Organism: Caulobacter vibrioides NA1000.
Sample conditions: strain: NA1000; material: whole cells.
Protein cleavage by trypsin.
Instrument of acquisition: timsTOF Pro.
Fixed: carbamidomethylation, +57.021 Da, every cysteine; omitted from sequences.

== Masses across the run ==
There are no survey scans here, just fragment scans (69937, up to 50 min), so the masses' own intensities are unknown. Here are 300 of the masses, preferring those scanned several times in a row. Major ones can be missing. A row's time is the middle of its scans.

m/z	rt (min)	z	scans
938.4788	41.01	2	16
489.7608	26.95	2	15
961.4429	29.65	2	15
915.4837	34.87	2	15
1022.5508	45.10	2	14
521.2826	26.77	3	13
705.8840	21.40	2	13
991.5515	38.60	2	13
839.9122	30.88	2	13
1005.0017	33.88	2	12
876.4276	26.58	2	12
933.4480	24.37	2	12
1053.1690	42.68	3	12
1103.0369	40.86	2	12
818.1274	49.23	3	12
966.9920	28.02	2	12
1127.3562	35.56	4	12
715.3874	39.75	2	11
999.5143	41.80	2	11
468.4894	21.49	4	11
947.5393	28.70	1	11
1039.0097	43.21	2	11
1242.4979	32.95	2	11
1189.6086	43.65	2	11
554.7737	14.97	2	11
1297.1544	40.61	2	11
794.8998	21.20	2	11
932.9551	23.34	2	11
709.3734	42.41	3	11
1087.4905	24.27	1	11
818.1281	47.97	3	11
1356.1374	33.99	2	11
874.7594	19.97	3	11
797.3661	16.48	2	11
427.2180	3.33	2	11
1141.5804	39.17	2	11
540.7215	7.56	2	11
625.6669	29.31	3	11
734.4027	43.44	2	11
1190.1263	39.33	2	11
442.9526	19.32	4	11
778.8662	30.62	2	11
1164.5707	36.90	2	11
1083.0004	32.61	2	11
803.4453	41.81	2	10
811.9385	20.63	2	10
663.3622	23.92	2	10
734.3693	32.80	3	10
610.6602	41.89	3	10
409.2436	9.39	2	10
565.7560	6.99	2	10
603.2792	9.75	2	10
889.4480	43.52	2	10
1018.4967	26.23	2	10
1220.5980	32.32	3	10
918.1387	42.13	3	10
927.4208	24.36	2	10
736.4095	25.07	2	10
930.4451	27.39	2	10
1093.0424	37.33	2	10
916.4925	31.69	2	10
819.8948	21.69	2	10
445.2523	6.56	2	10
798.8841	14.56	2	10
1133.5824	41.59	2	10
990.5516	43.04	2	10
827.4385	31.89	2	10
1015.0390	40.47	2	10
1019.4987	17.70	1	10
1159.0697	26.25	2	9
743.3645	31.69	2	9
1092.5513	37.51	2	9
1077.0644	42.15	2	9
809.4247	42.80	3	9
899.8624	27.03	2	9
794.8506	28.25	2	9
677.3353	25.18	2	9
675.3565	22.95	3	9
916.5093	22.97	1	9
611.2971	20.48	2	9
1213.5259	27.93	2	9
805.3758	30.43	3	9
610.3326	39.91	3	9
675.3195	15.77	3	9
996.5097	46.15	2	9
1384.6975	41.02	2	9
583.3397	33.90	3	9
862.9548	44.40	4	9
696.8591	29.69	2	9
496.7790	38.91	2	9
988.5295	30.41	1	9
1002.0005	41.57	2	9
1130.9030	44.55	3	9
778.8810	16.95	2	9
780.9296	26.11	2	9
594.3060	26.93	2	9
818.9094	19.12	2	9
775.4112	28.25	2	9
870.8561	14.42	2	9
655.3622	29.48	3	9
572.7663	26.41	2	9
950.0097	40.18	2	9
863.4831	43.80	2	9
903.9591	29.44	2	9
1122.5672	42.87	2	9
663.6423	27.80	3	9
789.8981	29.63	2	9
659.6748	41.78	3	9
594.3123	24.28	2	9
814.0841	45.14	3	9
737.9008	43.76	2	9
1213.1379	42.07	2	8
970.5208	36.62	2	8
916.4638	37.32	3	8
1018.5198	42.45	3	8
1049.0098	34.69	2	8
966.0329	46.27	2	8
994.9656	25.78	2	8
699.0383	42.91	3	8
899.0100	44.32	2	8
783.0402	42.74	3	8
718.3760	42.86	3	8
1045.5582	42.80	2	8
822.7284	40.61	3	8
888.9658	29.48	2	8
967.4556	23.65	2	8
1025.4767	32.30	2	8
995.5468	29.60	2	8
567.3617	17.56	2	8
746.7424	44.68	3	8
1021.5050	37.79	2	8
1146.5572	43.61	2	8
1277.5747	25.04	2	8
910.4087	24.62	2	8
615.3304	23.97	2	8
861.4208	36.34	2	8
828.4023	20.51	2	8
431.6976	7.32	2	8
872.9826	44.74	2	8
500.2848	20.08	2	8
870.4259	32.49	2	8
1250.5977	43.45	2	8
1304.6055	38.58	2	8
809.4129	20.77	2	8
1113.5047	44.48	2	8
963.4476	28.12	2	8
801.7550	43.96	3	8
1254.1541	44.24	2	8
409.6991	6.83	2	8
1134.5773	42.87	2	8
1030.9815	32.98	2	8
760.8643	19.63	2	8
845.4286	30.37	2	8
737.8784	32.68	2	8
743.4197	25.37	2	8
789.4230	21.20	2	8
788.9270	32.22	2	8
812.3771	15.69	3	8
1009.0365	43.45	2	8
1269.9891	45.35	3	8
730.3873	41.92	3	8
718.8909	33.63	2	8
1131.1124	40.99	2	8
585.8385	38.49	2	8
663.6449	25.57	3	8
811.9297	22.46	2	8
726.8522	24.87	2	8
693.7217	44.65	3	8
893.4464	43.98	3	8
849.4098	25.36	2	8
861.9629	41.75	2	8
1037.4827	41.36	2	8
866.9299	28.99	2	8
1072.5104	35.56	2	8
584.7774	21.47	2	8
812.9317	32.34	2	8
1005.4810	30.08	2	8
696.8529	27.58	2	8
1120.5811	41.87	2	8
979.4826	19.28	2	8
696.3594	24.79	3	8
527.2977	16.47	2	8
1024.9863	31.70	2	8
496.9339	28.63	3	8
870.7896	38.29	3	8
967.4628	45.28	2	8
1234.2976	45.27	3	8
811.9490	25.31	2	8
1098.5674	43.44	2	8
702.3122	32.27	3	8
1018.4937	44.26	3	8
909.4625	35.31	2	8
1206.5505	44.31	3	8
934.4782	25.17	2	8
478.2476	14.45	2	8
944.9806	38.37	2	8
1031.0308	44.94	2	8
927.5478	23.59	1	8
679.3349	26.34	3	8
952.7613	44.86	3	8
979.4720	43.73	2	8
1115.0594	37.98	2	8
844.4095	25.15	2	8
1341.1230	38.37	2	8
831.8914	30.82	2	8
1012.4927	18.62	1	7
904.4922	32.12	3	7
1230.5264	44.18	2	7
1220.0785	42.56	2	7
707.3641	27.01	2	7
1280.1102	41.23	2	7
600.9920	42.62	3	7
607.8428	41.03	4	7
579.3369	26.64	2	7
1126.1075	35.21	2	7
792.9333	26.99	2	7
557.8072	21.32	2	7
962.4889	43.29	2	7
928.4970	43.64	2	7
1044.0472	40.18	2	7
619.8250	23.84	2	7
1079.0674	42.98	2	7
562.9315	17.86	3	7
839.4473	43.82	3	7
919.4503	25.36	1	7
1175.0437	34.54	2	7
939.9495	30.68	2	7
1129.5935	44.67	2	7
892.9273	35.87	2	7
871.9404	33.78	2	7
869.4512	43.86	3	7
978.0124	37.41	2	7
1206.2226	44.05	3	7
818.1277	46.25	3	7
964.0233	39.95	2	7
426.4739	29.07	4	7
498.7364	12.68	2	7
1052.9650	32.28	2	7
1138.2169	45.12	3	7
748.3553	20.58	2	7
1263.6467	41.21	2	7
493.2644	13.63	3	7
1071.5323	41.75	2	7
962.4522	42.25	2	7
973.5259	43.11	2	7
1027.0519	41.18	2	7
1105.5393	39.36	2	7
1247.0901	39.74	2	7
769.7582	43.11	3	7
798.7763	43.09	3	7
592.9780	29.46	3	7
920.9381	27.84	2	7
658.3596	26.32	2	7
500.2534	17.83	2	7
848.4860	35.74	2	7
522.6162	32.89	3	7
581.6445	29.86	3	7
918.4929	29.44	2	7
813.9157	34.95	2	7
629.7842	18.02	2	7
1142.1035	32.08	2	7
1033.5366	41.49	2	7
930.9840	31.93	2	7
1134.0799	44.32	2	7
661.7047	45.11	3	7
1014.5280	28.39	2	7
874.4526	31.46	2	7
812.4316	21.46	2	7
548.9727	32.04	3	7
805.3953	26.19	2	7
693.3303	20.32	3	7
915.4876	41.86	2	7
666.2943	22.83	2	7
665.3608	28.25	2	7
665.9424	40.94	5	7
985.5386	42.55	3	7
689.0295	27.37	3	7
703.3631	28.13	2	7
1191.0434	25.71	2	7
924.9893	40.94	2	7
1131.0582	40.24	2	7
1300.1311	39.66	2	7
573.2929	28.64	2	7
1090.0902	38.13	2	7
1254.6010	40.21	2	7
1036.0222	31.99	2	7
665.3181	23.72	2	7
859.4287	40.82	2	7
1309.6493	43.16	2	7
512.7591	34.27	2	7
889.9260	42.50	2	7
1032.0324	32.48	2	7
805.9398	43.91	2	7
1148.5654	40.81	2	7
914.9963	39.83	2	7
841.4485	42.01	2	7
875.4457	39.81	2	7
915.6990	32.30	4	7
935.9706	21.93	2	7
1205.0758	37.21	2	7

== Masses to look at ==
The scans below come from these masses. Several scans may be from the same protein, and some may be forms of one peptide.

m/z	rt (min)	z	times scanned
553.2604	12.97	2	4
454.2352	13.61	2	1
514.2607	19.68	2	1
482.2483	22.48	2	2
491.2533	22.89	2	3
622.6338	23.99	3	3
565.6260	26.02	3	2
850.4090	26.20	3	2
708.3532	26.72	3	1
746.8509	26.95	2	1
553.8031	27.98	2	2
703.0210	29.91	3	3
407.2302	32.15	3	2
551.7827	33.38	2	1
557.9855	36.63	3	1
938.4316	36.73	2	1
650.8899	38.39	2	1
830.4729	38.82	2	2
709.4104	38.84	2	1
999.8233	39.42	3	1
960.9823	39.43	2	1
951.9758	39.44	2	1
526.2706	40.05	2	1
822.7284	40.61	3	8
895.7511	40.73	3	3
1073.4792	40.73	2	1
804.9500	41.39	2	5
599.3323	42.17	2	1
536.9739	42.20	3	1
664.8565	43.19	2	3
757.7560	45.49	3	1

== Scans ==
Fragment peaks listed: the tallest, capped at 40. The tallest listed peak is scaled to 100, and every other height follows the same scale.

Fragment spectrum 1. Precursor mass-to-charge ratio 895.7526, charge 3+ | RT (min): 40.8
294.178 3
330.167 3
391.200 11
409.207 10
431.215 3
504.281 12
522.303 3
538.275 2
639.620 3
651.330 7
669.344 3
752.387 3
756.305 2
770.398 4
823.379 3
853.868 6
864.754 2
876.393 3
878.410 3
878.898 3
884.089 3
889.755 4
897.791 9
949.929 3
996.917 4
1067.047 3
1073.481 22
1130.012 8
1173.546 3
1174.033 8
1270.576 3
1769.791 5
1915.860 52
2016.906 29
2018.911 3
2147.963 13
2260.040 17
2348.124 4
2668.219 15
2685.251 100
Fragment ions: y5 = 651.330, y7 +GD = 823.379, y17 = 1915.860, y18 +T = 2016.906, y19++ +E = 1073.481, y20++ +L = 1130.012, y21++ +S = 1173.546, b6 = 669.344, b7 +T = 770.398, y17-NH3++ = 949.929, b4-H2O = 409.207, b5-H2O = 522.303, b7-H2O = 752.387, p-H2O+++ = 889.755, p = 2685.251, int SLE = 330.167, int SLET = 431.215
Peptide: EPISLETPIGDEEDSHLGDFIEDK (90%)
From: RNA polymerase sigma factor RpoD (rpoD, P52324)

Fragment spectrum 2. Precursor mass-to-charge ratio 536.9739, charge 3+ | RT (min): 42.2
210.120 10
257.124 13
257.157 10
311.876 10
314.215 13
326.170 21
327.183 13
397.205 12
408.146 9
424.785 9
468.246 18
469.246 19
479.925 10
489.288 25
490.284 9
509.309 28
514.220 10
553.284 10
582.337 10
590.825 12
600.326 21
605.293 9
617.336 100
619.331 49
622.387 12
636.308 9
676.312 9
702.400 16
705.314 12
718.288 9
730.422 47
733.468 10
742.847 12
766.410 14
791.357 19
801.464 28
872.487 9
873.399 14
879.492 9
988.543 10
Fragment ions: y5 = 617.336, y6 +I = 730.422, y7 +A = 801.464, y8 +A = 872.487, b5 = 509.309, b6 +I = 622.387, b9 +DAA = 879.492, y11-NH3++ = 590.825, int PID = 326.170, int PIDA = 397.205, int PIDAA = 468.246
Peptide: NAILPIDAAIQSNLR (90%)
From: RNA polymerase sigma factor RpoD (rpoD, P52324)

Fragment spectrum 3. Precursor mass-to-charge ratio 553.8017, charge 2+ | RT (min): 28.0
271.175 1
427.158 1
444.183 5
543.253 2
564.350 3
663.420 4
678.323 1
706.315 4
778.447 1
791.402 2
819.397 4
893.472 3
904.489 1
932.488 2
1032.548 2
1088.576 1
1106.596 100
Fragment ions: y4 = 564.350, y5 +V = 663.420, y6 +D = 778.447, y7 +D = 893.472, b4 = 444.183, b5 +V = 543.253, b6 +Y = 706.315, b7 +L = 819.397, b8 +L = 932.488, y2-NH3 = 271.175, y8-NH3 = 1032.548, b4-NH3 = 427.158, a6 = 678.323, a7 = 791.402, a8 = 904.489, p = 1106.596
Peptide: GRDDVYLLR (99%)
From: 2-oxoglutarate dehydrogenase E1 component (sucA, A0A0H3C4B5)

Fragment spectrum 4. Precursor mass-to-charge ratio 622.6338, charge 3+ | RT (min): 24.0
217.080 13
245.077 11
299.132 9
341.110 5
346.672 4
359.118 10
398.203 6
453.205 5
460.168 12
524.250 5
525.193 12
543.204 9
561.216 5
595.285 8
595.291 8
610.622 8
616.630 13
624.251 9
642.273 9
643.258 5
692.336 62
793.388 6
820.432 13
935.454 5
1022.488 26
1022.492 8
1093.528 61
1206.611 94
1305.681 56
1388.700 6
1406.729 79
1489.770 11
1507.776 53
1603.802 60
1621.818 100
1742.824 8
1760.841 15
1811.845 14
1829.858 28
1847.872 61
Fragment ions: y3 +YDR = 453.205, y4 +A = 524.250, y5 +A = 595.285, y6 +P = 692.336, y6++ = 346.672, y7 +K = 820.432, y8 +D = 935.454, y9 +S = 1022.492, y10 +A = 1093.528, y11 +I = 1206.611, y12 +V = 1305.681, y13 +T = 1406.729, y14 +T = 1507.776, y15 +N = 1621.818, b2 +DE = 245.077, b3 +N = 359.118, b4 +T = 460.168, b5 +T = 561.216, y11-NH3++ = 595.291, y14-H2O = 1489.770, y15-H2O = 1603.802, b3-H2O = 341.110, b5-H2O = 543.204, b6-H2O = 642.273, b6-NH3 = 643.258, a2 = 217.080, p-H2O+++ = 616.630
Peptide: DENTTVIASDKPAAYDR (99%)
From: RNA polymerase sigma factor RpoD (rpoD, P52324)

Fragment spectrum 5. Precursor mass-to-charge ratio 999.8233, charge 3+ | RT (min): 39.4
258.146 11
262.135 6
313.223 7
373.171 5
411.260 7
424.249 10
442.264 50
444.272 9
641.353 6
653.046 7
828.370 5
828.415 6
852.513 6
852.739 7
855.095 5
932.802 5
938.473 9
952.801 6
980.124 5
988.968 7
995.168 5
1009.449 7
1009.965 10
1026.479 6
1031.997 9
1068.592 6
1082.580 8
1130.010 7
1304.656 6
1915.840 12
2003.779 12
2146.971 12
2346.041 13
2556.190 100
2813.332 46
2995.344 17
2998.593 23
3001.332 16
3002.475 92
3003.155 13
Fragment ions: y2 +DK = 262.135, y17 = 1915.840, y20++ +LET = 1130.010, y21 +S = 2346.041, y23 +PI = 2556.190, y25 +KE = 2813.332, b3 +IAK = 313.223, b4 +E = 442.264, b8 = 852.513, y3-H2O = 373.171, b4-H2O = 424.249, int PISL = 411.260
Peptide: IAKEPISLETPIGDEEDSHLGDFIEDK (90%)
From: RNA polymerase sigma factor RpoD (rpoD, P52324)

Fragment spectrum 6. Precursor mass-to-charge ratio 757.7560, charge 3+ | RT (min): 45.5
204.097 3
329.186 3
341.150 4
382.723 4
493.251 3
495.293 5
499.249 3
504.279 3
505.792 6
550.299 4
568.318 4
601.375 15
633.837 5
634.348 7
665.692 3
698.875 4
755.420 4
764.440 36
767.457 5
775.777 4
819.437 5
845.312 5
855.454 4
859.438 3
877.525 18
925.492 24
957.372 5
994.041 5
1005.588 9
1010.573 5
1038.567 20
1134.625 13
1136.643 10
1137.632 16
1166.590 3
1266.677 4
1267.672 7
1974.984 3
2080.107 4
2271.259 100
Fragment ions: y5 = 601.375, y6 +Y = 764.440, y6++ = 382.723, y7 +L = 877.525, y8 +Q = 1005.588, y9 +E = 1134.625, b9 = 1038.567, b10 +V = 1137.632, b11 +E = 1266.677, b11++ = 633.837, b18-NH3 = 2080.107, a9 = 1010.573, p = 2271.259, b11 isotope = 1267.672
Peptide: LNNNRIEALVEQLYAINKR (90%)
From: RNA polymerase sigma factor RpoD (rpoD, P52324)

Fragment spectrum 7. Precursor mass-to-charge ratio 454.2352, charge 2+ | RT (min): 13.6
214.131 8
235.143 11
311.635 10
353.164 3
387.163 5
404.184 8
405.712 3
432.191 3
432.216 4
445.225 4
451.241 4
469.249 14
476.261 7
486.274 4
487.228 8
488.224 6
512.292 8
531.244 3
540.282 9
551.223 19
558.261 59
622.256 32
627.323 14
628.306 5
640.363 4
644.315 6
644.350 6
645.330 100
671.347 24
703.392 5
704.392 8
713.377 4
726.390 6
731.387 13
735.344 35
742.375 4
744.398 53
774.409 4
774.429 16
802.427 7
Fragment ions: y7 = 645.330, y8 +V = 744.398, b4 = 476.261, b6 +PA = 644.350, b7 +S = 731.387, b8 +A = 802.427, y7-NH3 = 628.306, y8-H2O = 726.390, b6-NH3 = 627.323, b7-H2O = 713.377, a2 = 235.143, a7 = 703.392, a8 = 774.429, p-H2O++ = 445.225, int GR = 214.131
Peptide: YVGRPASAS (99%)
From: 2-oxoglutarate dehydrogenase E1 component (sucA, A0A0H3C4B5)

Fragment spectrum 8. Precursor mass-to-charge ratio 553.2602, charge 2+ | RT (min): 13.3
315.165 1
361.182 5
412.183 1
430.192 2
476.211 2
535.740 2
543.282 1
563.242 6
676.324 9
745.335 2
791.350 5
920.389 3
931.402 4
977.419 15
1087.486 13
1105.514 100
Fragment ions: y3 +ADR = 361.182, y4 +D = 476.211, y5 +S = 563.242, y6 +L = 676.324, y7 +D = 791.350, y8 +E = 920.389, y9 +G = 977.419, b3 +KGE = 315.165, b4 +D = 430.192, b5 +L = 543.282, b7 +SD = 745.335, b9 +AD = 931.402, b4-H2O = 412.183, p = 1105.514
Peptide: KGEDLSDADR (99%)
From: RNA polymerase sigma factor RpoD (rpoD, P52324)

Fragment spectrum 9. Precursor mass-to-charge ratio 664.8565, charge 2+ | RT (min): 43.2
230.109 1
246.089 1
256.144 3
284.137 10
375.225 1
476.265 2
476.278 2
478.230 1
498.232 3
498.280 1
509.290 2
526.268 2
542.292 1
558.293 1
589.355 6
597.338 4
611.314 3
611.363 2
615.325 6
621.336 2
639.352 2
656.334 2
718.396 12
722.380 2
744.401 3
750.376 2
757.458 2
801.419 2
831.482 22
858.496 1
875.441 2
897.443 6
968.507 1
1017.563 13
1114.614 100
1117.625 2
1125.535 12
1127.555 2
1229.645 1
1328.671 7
Fragment ions: y3 +LDK = 375.225, y4 +T = 476.278, y5 +L = 589.355, y6 +E = 718.396, y7 +L = 831.482, y8 +W = 1017.563, y8++ = 509.290, y9 +P = 1114.614, y10 +D = 1229.645, y10++ = 615.325, b4 = 498.232, b5 +L = 611.314, int PWLE = 526.268, int PWLEL = 639.352
Peptide: VDPWLELTLDK (99%)
From: 2-oxoglutarate dehydrogenase E1 component (sucA, A0A0H3C4B5)

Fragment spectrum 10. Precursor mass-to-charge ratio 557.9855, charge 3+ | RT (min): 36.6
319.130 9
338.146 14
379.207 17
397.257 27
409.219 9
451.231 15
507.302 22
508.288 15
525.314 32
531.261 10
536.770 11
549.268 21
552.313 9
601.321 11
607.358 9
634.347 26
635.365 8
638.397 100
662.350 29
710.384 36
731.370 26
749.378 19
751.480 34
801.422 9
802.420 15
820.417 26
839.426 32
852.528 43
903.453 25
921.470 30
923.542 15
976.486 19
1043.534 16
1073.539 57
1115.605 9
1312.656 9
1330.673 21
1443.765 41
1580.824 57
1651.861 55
Fragment ions: y3 +HLK = 397.257, y4 +Q = 525.314, y5 +I = 638.397, y6 +I = 751.480, y7 +T = 852.528, b5 = 549.268, b6 +L = 662.350, b7 +S = 749.378, b8 +A = 820.417, b9 +T = 921.470, y4-H2O = 507.302, y4-NH3 = 508.288, b5-H2O = 531.261, b7-H2O = 731.370, b9-H2O = 903.453, p-NH3+++ = 552.313, int IQH = 379.207
Peptide: KAYEGLSATIIQHLK (99%)
From: RNA polymerase sigma factor RpoD (rpoD, P52324)

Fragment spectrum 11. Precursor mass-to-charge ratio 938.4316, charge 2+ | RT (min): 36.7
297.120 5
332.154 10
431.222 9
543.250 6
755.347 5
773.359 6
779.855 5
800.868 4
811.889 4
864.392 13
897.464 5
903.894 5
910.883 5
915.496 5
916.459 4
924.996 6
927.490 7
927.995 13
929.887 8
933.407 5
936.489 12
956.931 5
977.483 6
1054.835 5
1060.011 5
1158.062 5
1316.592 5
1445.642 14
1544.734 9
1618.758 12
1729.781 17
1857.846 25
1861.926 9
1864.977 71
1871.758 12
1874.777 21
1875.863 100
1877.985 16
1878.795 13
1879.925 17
Fragment ions: y3 +GQQ = 332.154, y4 +V = 431.222, y14++ = 779.855, b12 = 1316.592, b13 +E = 1445.642, b14 +V = 1544.734, b16 +GQ = 1729.781, y5-NH3 = 543.250, p = 1875.863
Peptide: FGIGMNTDHTLEEVGQQ (75%) or something else (25%)
From: RNA polymerase sigma factor RpoD (rpoD, P52324), if the peptide is right

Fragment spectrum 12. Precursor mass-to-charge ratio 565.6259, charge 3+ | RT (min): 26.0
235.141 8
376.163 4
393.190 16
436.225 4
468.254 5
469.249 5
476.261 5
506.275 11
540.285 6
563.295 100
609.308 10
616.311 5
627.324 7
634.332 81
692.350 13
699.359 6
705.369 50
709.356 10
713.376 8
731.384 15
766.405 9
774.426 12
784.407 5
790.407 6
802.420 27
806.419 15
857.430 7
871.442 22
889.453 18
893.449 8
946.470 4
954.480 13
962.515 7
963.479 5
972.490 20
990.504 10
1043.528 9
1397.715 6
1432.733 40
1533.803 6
Against scan 7, this peptide measures about 787.40 Da heavier. Recurring here: that scan's b4, b7 and b8. Moved by the same mass: that scan's y7 to 1432.733 (y15 here).
Fragment ions: y3 +MSR = 393.190, y4 +L = 506.275, y5 +G = 563.295, y6 +A = 634.332, y7 +A = 705.369, y8 +T = 806.419, y9 +S = 893.449, y15 = 1432.733, y16++ +V = 766.405, b4 = 476.261, b7 +PAS = 731.384, b8 +A = 802.420, b9 +S = 889.453, b10 +T = 990.504, y3-NH3 = 376.163, y10-H2O = 946.470, b6-NH3 = 627.324, b7-H2O = 713.376, b8-H2O = 784.407, b9-H2O = 871.442, b9-H2O++ = 436.225, b10-H2O = 972.490, b11-H2O = 1043.528, a2 = 235.141, a8 = 774.426
Peptide: YVGRPASASTAAGLMSR (99%)
From: 2-oxoglutarate dehydrogenase E1 component (sucA, A0A0H3C4B5)

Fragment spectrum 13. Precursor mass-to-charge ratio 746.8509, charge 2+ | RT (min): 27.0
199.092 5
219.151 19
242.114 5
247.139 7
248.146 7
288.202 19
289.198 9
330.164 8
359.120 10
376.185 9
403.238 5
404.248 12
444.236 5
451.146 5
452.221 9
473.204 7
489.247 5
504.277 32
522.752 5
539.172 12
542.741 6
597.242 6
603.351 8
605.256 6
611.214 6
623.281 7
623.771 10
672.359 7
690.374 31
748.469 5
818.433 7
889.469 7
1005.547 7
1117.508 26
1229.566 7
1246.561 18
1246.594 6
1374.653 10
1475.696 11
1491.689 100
Fragment ions: y2 +IR = 288.202, y4 +TD = 504.277, y5 +V = 603.351, y6 +S = 690.374, y7 +Q = 818.433, y10 +N[Ammonia-loss]DS = 1117.508, y11 +E = 1246.561, y11++ = 623.771, b3 +FVE = 376.185, b4 +N[Ammonia-loss] = 473.204, y6-H2O = 672.359, y8-H2O++ = 444.236, a2 = 219.151, int TDI = 330.164
Peptide: FVEN[Ammonia-loss]DSQSVTDIR (60%) or FVENDSQ[Ammonia-loss]SVTDIR (10%) or something else (30%)
Positional isomers that this scan does not fully resolve.
From: RNA polymerase sigma factor RpoD (rpoD, P52324), if the peptide is right

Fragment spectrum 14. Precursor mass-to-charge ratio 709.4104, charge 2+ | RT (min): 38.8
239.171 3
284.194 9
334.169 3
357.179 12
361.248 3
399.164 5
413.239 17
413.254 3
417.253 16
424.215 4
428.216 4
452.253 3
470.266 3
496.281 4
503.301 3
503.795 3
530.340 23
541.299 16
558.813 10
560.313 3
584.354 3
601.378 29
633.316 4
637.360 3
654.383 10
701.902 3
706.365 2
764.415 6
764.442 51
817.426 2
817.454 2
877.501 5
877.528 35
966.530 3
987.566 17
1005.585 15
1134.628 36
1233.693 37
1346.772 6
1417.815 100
Against scan 6, this peptide measures about 853.44 Da lighter. The peaks in common include scan 6's y5, y6, y7, y8 and y9. Moved by the same mass: scan 6's b10 to 284.194 (b3 here), b11 to 413.239 (b4 here).
Fragment ions: y3 +NKR = 417.253, y4 +I = 530.340, y5 +A = 601.378, y6 +Y = 764.442, y7 +L = 877.528, y8 +Q = 1005.585, y8++ = 503.301, y9 +E = 1134.628, y10 +V = 1233.693, y11 +L = 1346.772, b3 +ALV = 284.194, b4 +E = 413.239, b5 +Q = 541.299, b6 +L = 654.383, b7 +Y = 817.454, y5-NH3 = 584.354, y9-H2O++ = 558.813, b6-NH3 = 637.360, p = 1417.815, int VEQ = 357.179
Peptide: ALVEQLYAINKR (99%)
From: RNA polymerase sigma factor RpoD (rpoD, P52324)

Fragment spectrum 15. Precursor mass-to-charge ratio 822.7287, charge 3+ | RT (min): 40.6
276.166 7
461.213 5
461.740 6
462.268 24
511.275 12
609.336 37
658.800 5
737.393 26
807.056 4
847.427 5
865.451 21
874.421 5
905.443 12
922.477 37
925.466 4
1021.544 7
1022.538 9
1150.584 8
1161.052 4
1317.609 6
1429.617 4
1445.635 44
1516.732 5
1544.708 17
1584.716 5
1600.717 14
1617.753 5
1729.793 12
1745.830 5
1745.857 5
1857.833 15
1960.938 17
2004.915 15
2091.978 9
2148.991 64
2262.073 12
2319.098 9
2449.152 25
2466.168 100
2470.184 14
Fragment ions: y2 +TR = 276.166, y4 +SV = 462.268, y5 +F = 609.336, y6 +Q = 737.393, y7 +Q = 865.451, y8 +G = 922.477, y8++ = 461.740, y9 +V = 1021.544, y9++ = 511.275, y10 +E = 1150.584, y15 = 1745.857, y17 +NT = 1960.938, y19 +GM = 2148.991, y20 +I = 2262.073, y21 +G = 2319.098, b12++ = 658.800, b13 +E = 1445.635, b14 +V = 1544.708, b16 +GQ = 1729.793, b17 +Q = 1857.833, b18 +F = 2004.915, y8-NH3 = 905.443, b15-NH3 = 1584.716, p = 2466.168, int GQQF = 461.213
Peptide: FGIGMNTDHTLEEVGQQFSVTR (99%)
From: RNA polymerase sigma factor RpoD (rpoD, P52324)

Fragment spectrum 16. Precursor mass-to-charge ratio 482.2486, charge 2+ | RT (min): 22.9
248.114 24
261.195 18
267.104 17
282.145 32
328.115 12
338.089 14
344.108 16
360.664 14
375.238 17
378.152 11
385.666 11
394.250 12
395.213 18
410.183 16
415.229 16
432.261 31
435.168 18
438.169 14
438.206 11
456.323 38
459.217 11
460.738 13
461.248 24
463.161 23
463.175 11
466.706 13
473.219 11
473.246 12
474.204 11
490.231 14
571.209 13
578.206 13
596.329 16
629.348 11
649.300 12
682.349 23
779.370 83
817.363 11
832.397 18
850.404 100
Fragment ions: y3 +ISR = 375.238, y4 +G = 432.261, y6 +SY = 682.349, y7 +D[Dehydrated] = 779.370, y8 +A = 850.404, b3 +LAD[Dehydrated] = 282.145, y4-NH3 = 415.229, y8-H2O = 832.397, p-H2O++ = 473.246
Peptide: LAD[Dehydrated]SYGISR (90%)
From: RNA polymerase sigma factor RpoD (rpoD, P52324)

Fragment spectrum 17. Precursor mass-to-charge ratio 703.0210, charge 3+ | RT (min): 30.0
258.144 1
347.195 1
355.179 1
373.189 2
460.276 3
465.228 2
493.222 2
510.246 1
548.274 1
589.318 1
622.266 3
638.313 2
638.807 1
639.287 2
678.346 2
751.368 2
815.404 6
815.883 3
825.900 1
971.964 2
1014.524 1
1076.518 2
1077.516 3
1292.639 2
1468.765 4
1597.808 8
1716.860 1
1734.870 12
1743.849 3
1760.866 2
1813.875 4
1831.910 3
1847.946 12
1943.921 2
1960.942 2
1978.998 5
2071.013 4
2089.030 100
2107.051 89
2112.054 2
Fragment ions: y3 +AEK = 347.195, y4 +L = 460.276, y5 +E = 589.318, y7 +PE = 815.404, y12++ = 678.346, y13 +I = 1468.765, y14 +E = 1597.808, y15 +H = 1734.870, y16 +L = 1847.946, y17 +M = 1978.998, b3 +QML = 373.189, b4 +H = 510.246, b5 +E = 639.287, b11 = 1292.639, b15 = 1760.866, b16 +A = 1831.910, b17 +E = 1960.942, y2-H2O = 258.144, y15-H2O = 1716.860, b3-H2O = 355.179, b4-NH3 = 493.222, b5-NH3 = 622.266, b9-H2O = 1076.518, b9-NH3 = 1077.516, b11-NH3++ = 638.313, b13-NH3++ = 751.368, b14-NH3++ = 815.883, b15-NH3 = 1743.849, b16-H2O = 1813.875, b17-NH3 = 1943.921, b17-H2O++ = 971.964, p = 2107.051
Peptide: QMLHEIGREPTPEELAEK (99%)
From: RNA polymerase sigma factor RpoD (rpoD, P52324)

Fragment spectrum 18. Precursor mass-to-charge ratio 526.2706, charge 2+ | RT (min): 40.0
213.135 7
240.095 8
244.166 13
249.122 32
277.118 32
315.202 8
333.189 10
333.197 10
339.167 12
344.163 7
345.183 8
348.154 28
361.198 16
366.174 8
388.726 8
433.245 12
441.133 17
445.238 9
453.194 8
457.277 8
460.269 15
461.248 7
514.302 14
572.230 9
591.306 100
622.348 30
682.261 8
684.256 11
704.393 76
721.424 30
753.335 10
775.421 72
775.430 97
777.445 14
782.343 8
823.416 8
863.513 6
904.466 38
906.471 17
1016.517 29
Fragment ions: y2 +WR = 361.198, y3 +V = 460.269, y4 +M = 591.306, y5 +I = 704.393, y6 +A = 775.430, y7 +E = 904.466, b2 +FE = 277.118, b3 +A = 348.154, a2 = 249.122
Peptide: FEAIMVWR (99%)
From: RNA polymerase sigma factor RpoD (rpoD, P52324)

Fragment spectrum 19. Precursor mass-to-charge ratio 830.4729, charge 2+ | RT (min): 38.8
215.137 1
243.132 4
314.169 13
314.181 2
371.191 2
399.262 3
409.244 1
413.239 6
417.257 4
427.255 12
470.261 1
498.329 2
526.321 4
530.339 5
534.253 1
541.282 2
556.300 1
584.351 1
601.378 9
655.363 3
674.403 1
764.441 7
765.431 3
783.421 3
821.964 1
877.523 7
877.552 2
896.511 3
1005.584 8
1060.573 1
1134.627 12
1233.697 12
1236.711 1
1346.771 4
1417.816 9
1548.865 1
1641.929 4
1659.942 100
Against scan 14, this peptide measures about 242.12 Da heavier. The peaks in common include that scan's y4, y5, y6, y7, y8, y9, y10 and y11. Moved by the same mass: that scan's b3 to 526.321 (b5 here), b4 to 655.363 (b6 here), b5 to 783.421 (b7 here), b6 to 896.511 (b8 here).
Fragment ions: y3 +NKR = 417.257, y4 +I = 530.339, y5 +A = 601.378, y6 +Y = 764.441, y7 +L = 877.523, y8 +Q = 1005.584, y9 +E = 1134.627, y10 +V = 1233.697, y11 +L = 1346.771, y12 +A = 1417.816, b2 +IE = 243.132, b3 +A = 314.169, b4 +L = 427.255, b5 +V = 526.321, b6 +E = 655.363, b7 +Q = 783.421, b8 +L = 896.511, y5-NH3 = 584.351, b4-H2O = 409.244, a2 = 215.137, a4 = 399.262, a5 = 498.329, p-NH3++ = 821.964, p = 1659.942, int EQL = 371.191, int EALV = 413.239, int LVEQ = 470.261, int EQLY = 534.253
Peptide: IEALVEQLYAINKR (99%)
From: RNA polymerase sigma factor RpoD (rpoD, P52324)

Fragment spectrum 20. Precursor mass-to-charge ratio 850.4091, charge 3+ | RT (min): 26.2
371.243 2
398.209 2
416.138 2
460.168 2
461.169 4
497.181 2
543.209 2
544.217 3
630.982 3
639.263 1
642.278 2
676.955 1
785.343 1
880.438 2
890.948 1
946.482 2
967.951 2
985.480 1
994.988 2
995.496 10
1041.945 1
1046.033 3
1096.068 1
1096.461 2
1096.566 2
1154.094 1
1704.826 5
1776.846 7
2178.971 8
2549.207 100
Fragment ions: y3 +PVR = 371.243, y16 = 1776.846, y18++ +VI = 994.988, y20++ +TT = 1096.068, b4 = 460.168, b20 = 2178.971, b5-H2O = 543.209, b6-H2O = 642.278, p = 2549.207, y20++ isotope = 1096.566
Peptide: DENTTVIASDKPAAYDRTDDPVR (60%) or something else (40%)
From: RNA polymerase sigma factor RpoD (rpoD, P52324), if the peptide is right

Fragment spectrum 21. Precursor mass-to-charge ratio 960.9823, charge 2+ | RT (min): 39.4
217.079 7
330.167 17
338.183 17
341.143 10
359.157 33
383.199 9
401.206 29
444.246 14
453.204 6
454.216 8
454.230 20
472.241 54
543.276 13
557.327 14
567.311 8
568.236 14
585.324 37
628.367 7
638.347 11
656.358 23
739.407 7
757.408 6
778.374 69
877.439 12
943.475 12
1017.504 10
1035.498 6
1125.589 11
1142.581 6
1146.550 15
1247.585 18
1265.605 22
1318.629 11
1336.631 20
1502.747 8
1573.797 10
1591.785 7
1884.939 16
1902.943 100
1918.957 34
Fragment ions: y2 +YR = 338.183, y3 +D = 453.204, y4 +D = 568.236, y6 +PI = 778.374, y7 +V = 877.439, y9 +TG = 1035.498, y11 +TE = 1265.605, y12 +A = 1336.631, y15 +AAL = 1591.785, b2 +SE = 217.079, b3 +I = 330.167, b4 +A = 401.206, b5 +A = 472.241, b6 +L = 585.324, b7 +A = 656.358, b8 +T = 757.408, y9-H2O = 1017.504, y10-H2O = 1146.550, y11-H2O = 1247.585, y12-H2O = 1318.629, y14-H2O = 1502.747, y15-H2O = 1573.797, b4-H2O = 383.199, b5-H2O = 454.230, b6-H2O = 567.311, b7-H2O = 638.347, b8-H2O = 739.407, b12-H2O = 1125.589, a5 = 444.246, a6 = 557.327, a7 = 628.367
Peptide: SEIAALATETGVPIDDYR (99%)
From: RNA polymerase sigma factor RpoD (rpoD, P52324)

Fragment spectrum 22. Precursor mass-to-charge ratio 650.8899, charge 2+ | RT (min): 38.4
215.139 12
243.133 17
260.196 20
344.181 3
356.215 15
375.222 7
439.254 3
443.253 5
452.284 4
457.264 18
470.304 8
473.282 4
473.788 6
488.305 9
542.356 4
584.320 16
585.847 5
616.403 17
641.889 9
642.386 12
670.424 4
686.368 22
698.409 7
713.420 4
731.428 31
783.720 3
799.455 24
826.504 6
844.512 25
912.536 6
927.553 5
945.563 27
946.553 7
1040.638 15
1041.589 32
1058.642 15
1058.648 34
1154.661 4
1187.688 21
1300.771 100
Fragment ions: y2 +IK = 260.196, y3 +D = 375.222, y4 +L = 488.305, y5 +K = 616.403, y6 +D = 731.428, y7 +L = 844.512, y8 +T = 945.563, y8++ = 473.282, y9 +L = 1058.648, y10 +E = 1187.688, b2 +LE = 243.133, b3 +L = 356.215, b4 +T = 457.264, b9 = 1041.589, b10 +I = 1154.661, y6-H2O = 713.420, y7-H2O = 826.504, y8-H2O = 927.553, y9-H2O = 1040.638, b4-H2O = 439.254, a2 = 215.139, p-H2O++ = 641.889, p = 1300.771, int ELT = 344.181, p-H2O++ isotope = 642.386
Peptide: LELTLDKLDIK (99%)
From: 2-oxoglutarate dehydrogenase E1 component (sucA, A0A0H3C4B5)

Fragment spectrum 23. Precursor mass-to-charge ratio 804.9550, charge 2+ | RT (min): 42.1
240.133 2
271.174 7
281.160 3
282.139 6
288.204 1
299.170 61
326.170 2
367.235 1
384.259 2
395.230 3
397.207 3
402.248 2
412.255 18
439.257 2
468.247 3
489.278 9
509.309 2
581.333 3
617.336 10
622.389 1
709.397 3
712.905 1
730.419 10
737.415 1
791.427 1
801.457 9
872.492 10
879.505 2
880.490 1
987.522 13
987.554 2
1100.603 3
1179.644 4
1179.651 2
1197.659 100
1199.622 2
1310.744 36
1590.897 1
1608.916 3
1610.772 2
Same neutral mass as scan 2, at another charge and at about the same time. Recurring here: scan 2's b5, b6, b9, y5, y6, y7 and y8.
Fragment ions: y2 +LR = 288.204, y3 +N = 402.248, y4 +S = 489.278, y5 +Q = 617.336, y6 +I = 730.419, y7 +A = 801.457, y8 +A = 872.492, y9 +D = 987.522, y10 +I = 1100.603, y11 +P = 1197.659, y12 +L = 1310.744, b3 +NAI = 299.170, b4 +L = 412.255, b5 +P = 509.309, b6 +I = 622.389, b7 +D = 737.415, b9 +AA = 879.505, y11-H2O = 1179.651, b3-H2O = 281.160, b4-NH3 = 395.230, b8-NH3 = 791.427, a3 = 271.174, a4 = 384.259, p = 1608.916, int PID = 326.170, int PIDA = 397.207, int LPID = 439.257, int PIDAA = 468.247, int PIDAAI = 581.333
Peptide: NAILPIDAAIQSNLR (99%)
From: RNA polymerase sigma factor RpoD (rpoD, P52324)

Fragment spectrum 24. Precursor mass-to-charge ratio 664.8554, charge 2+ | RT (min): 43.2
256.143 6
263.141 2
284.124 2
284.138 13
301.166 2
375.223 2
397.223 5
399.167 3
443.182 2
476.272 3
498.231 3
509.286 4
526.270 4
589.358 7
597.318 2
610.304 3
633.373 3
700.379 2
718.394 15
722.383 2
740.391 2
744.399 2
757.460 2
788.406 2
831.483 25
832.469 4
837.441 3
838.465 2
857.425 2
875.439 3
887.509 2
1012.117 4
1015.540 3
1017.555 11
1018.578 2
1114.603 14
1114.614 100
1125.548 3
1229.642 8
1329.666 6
Same precursor as scan 9 and at about the same time. Recurring here: that scan's y4, y5, y6, y7, y8, y8++, y9 and y10.
Fragment ions: y3 +LDK = 375.223, y4 +T = 476.272, y5 +L = 589.358, y6 +E = 718.394, y7 +L = 831.483, y8 +W = 1017.555, y8++ = 509.286, y9 +P = 1114.614, y10 +D = 1229.642, b4 = 498.231, y6-H2O = 700.379, int PW-CO = 256.143, int PW = 284.138, int PWL = 397.223, int DPW = 399.167, int PWLE = 526.270
Peptide: VDPWLELTLDK (99%)
From: 2-oxoglutarate dehydrogenase E1 component (sucA, A0A0H3C4B5)

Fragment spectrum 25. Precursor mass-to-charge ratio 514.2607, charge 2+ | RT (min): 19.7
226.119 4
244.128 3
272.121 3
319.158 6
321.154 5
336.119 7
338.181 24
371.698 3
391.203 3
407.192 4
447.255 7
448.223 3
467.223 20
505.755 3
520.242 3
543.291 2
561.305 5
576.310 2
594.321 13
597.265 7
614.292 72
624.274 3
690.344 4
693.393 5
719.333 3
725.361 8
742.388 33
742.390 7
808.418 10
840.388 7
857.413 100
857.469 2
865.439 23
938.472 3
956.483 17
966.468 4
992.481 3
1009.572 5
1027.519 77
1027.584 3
Fragment ions: y2 +YR = 338.181, y3 +E = 467.223, y4 +F = 614.292, y5 +K = 742.388, y5++ = 371.698, y6 +D = 857.413, y7 +V = 956.483, b5 = 561.305, b6 +E = 690.344, y2-NH3 = 321.154, y4-NH3 = 597.265, y5-NH3 = 725.361, y6-NH3 = 840.388, y7-H2O = 938.472, b5-H2O = 543.291, p-NH3++ = 505.755, p = 1027.519, int DK = 244.128, int DKFE = 520.242
Peptide: AVDKFEYR (90%)
From: RNA polymerase sigma factor RpoD (rpoD, P52324)
Apparently also in the isolation window: YGDVFKGDK, 2+, precursor 514.76. Ions: y3 = 319.158, b3 = 336.119, y4 = 447.255, y5 = 594.321, y6 = 693.393, y7 = 808.418, y8 = 865.439

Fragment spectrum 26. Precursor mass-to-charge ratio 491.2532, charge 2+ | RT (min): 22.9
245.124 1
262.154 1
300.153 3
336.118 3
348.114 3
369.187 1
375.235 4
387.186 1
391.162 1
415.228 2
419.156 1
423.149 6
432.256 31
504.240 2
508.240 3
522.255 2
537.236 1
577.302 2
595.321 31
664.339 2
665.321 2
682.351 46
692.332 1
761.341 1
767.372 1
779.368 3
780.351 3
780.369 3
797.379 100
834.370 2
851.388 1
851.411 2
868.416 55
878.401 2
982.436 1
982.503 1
Relative to scan 16, this peptide measures about 18.01 Da heavier. The peaks in common include scan 16's y3, y4 and y6. Moved by the same mass: that scan's b3 to 300.153, y7 to 797.379, y8 to 868.416.
Fragment ions: y2 +SR = 262.154, y3 +I = 375.235, y4 +G = 432.256, y5 +Y = 595.321, y6 +S = 682.351, y7 +D = 797.379, y8 +A = 868.416, b3 +LAD = 300.153, b4 +S = 387.186, y2-NH3 = 245.124, y4-NH3 = 415.228, y6-H2O = 664.339, y6-NH3 = 665.321, y7-H2O = 779.368, y7-NH3 = 780.351, y8-NH3 = 851.388, int DSYG = 423.149
Peptide: LADSYGISR (99%)
From: RNA polymerase sigma factor RpoD (rpoD, P52324)

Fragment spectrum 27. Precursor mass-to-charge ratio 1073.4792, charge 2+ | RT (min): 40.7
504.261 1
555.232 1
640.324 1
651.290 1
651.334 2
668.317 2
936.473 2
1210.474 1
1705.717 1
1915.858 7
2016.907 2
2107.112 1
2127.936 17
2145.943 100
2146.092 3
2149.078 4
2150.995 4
Compared with scan 1, the neutral mass is about 539.29 Da lighter. The peaks in common include that scan's y5, y17 and y18.
Fragment ions: y4 = 504.261, y5 +F = 651.334, y8 +LGD = 936.473, y15 = 1705.717, y17 +PI = 1915.858, y18 +T = 2016.907, b11 = 1210.474, p = 2145.943
Peptide: ETPIGDEEDSHLGDFIEDK (90%)
From: RNA polymerase sigma factor RpoD (rpoD, P52324)

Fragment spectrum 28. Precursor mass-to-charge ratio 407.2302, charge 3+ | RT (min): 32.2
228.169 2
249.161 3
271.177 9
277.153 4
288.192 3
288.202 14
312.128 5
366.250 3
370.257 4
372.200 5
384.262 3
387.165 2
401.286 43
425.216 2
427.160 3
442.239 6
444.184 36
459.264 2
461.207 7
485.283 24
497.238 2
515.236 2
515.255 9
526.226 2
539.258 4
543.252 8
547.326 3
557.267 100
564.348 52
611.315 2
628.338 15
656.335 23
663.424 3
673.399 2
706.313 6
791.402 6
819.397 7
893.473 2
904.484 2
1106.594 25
Relative to scan 3, the neutral mass is about 113.08 Da heavier. Recurring here: that scan's y4, y5 and y7. Moved by the same mass: scan 3's b4 to 557.267 (b5 here), b5 to 656.335 (b6 here), b6 to 819.397 (b7 here).
Fragment ions: y2 +LR = 288.202, y3 +L = 401.286, y4 +Y = 564.348, y5 +V = 663.424, y7 +DD = 893.473, y9 +GR = 1106.594, b4 = 442.239, b5 +D = 557.267, b6 +V = 656.335, b7 +Y = 819.397, y2-NH3 = 271.177, y3-NH3 = 384.262, y4-NH3 = 547.326, b4-NH3 = 425.216, b5-H2O = 539.258, a6 = 628.338, a7 = 791.402, int YL-CO = 249.161, int YL = 277.153, int GRDD = 444.184
Peptide: LGRDDVYLLR (99%)
From: 2-oxoglutarate dehydrogenase E1 component (sucA, A0A0H3C4B5)

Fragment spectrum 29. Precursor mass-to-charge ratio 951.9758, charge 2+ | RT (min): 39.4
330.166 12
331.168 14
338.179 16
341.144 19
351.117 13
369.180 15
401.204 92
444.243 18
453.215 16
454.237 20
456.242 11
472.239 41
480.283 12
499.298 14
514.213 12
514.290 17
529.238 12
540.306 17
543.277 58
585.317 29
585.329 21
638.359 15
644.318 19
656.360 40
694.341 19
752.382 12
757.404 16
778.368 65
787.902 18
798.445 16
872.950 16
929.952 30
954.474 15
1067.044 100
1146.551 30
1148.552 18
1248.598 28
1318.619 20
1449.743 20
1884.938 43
Against scan 21, the neutral mass is about 18.01 Da lighter. Shared peaks include that scan's b4, b5, b6, b7, b8, y2, y3 and y6. Shifted by that mass: that scan's y12 to 1318.619.
Fragment ions: y2 +YR = 338.179, y3 +D = 453.215, y6 +PID = 778.368, y10 = 1146.551, y12 +AT = 1318.619, b3 +SEI = 330.166, b4 +A = 401.204, b5 +A = 472.239, b6 +L = 585.329, b7 +A = 656.360, b8 +T = 757.404, b5-H2O = 454.237, b7-H2O = 638.359, a5 = 444.243
Peptide: SEIAALATET[Dehydrated]GVPIDDYR (60%) or SEIAALATE[Dehydrated]TGVPIDDYR (25%) or something else (15%)
Positional isomers that this scan does not fully resolve.
From: RNA polymerase sigma factor RpoD (rpoD, P52324)

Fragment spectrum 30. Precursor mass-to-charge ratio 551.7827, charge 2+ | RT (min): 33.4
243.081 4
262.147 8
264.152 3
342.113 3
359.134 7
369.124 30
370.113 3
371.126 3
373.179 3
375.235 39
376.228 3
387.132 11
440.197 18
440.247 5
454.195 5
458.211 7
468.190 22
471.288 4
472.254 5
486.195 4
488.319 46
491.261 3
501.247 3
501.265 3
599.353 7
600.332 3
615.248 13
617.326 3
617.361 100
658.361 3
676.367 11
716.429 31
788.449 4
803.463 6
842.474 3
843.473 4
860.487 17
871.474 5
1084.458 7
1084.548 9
Fragment ions: y2 +SR = 262.147, y3 +L = 375.235, y4 +L = 488.319, y5 +E = 617.361, y6 +V = 716.429, y7 +S = 803.463, y8 +G = 860.487, b2 +[Glu->pyro-Glu]-EM = 243.081, b4 +GS = 387.132, b5 +V = 486.195, b6 +E = 615.248, y4-NH3 = 471.288, y5-H2O = 599.353, y5-NH3 = 600.332, y8-H2O = 842.474, b4-H2O = 369.124, b5-H2O = 468.190
Peptide: [Glu->pyro-Glu]-EMGSVELLSR (75%) or something else (25%)
From: RNA polymerase sigma factor RpoD (rpoD, P52324), if the peptide is right

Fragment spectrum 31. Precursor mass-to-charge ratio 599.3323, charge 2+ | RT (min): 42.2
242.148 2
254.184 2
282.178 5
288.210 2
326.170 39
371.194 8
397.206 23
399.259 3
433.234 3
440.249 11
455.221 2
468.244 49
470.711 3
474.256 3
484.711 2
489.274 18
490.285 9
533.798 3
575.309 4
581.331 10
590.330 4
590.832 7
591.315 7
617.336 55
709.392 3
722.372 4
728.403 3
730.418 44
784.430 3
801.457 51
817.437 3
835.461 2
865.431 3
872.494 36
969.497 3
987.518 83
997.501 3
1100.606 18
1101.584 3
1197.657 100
Against scan 23, this peptide measures about 411.25 Da lighter. Shared peaks include scan 23's y4, y5, y6, y7, y8, y9 and y10. Moved by the same mass: that scan's b7 to 326.170 (b3 here).
Fragment ions: y4 = 489.274, y5 +Q = 617.336, y6 +I = 730.418, y7 +A = 801.457, y8 +A = 872.494, y9 +D = 987.518, y10 +I = 1100.606, b3 +PID = 326.170, b4 +A = 397.206, b5 +A = 468.244, b6 +I = 581.331, b7 +Q = 709.392, y7-NH3 = 784.430, y9-H2O = 969.497, a5 = 440.249, p-H2O++ = 590.330, p = 1197.657, int IQ = 242.148, int IDAA = 371.194
Peptide: PIDAAIQSNLR (99%)
From: RNA polymerase sigma factor RpoD (rpoD, P52324)

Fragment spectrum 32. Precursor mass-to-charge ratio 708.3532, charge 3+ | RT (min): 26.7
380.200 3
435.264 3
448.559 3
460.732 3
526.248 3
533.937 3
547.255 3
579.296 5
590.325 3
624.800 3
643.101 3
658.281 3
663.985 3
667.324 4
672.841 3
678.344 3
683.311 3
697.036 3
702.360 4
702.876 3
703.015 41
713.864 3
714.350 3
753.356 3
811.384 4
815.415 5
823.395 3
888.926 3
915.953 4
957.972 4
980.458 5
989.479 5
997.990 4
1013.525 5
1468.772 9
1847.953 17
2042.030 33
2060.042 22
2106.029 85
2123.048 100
Compared with scan 17, the neutral mass is about 16.00 Da heavier. The peaks in common include scan 17's y7, y12++, y13 and y16. Moved by the same mass: scan 17's b4 to 526.248.
Fragment ions: y7 = 815.415, y9 +PT = 1013.525, y12++ +GRE = 678.344, y13 +I = 1468.772, y16 +LHE = 1847.953, y17++ +M[Oxidation] = 997.990, b4 = 526.248, b15++ = 888.926, y17-NH3++ = 989.479, b9-NH3++ = 547.255, b14-H2O++ = 823.395, b16-NH3++ = 915.953, b17-NH3++ = 980.458, p-H2O+++ = 702.360, p = 2123.048
Peptide: QM[Oxidation]LHEIGREPTPEELAEK (90%)
From: RNA polymerase sigma factor RpoD (rpoD, P52324)

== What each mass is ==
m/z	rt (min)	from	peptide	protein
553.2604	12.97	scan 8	KGEDLSDADR	rpoD
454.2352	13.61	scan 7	YVGRPASAS	sucA
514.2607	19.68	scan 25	AVDKFEYR	rpoD
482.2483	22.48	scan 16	LAD[Dehydrated]SYGISR	rpoD
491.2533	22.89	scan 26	LADSYGISR	rpoD
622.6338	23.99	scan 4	DENTTVIASDKPAAYDR	rpoD
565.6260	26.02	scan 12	YVGRPASASTAAGLMSR	sucA
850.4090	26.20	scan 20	DENTTVIASDKPAAYDRTDDPVR (uncertain)	rpoD, if the peptide is right
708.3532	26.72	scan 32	QM[Oxidation]LHEIGREPTPEELAEK	rpoD
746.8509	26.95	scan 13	FVEN[Ammonia-loss]DSQSVTDIR (uncertain)	rpoD, if the peptide is right
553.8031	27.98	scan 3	GRDDVYLLR	sucA
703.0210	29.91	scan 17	QMLHEIGREPTPEELAEK	rpoD
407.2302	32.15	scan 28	LGRDDVYLLR	sucA
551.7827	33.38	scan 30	[Glu->pyro-Glu]-EMGSVELLSR (uncertain)	rpoD, if the peptide is right
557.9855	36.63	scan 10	KAYEGLSATIIQHLK	rpoD
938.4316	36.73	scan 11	FGIGMNTDHTLEEVGQQ (uncertain)	rpoD, if the peptide is right
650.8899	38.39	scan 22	LELTLDKLDIK	sucA
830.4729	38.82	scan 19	IEALVEQLYAINKR	rpoD
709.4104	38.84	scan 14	ALVEQLYAINKR	rpoD
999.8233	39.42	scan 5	IAKEPISLETPIGDEEDSHLGDFIEDK	rpoD
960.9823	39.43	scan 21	SEIAALATETGVPIDDYR	rpoD
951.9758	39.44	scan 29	SEIAALATET[Dehydrated]GVPIDDYR (site uncertain)	rpoD
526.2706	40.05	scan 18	FEAIMVWR	rpoD
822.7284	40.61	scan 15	FGIGMNTDHTLEEVGQQFSVTR	rpoD
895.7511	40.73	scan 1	EPISLETPIGDEEDSHLGDFIEDK	rpoD
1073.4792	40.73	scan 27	ETPIGDEEDSHLGDFIEDK	rpoD
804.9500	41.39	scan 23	NAILPIDAAIQSNLR	rpoD
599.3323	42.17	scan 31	PIDAAIQSNLR	rpoD
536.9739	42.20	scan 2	NAILPIDAAIQSNLR	rpoD
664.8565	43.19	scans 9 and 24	VDPWLELTLDK	sucA
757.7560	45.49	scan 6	LNNNRIEALVEQLYAINKR	rpoD

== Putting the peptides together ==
- Scans 1, 2, 4, 5, 6, 8, 10, 14, 15, 16, 17, 18, 19, 21, 23, 25, 26, 27, 29, 31 and 32: 17 peptides of RNA polymerase sigma factor RpoD (rpoD, P52324). These scans cover residues 94-110, 158-165, 273-297, 301-319, 330-338, 381-398, 454-461, 508-525, 539-580 and 602-623 of its 652 residues. Scans 11, 13, 20 and 30 may belong here too.
- Scans 3, 7, 9, 12, 22, 24 and 28: 6 peptides of 2-oxoglutarate dehydrogenase E1 component (sucA, A0A0H3C4B5). These scans cover residues 888-897, 937-951 and 957-973 of its 987 residues.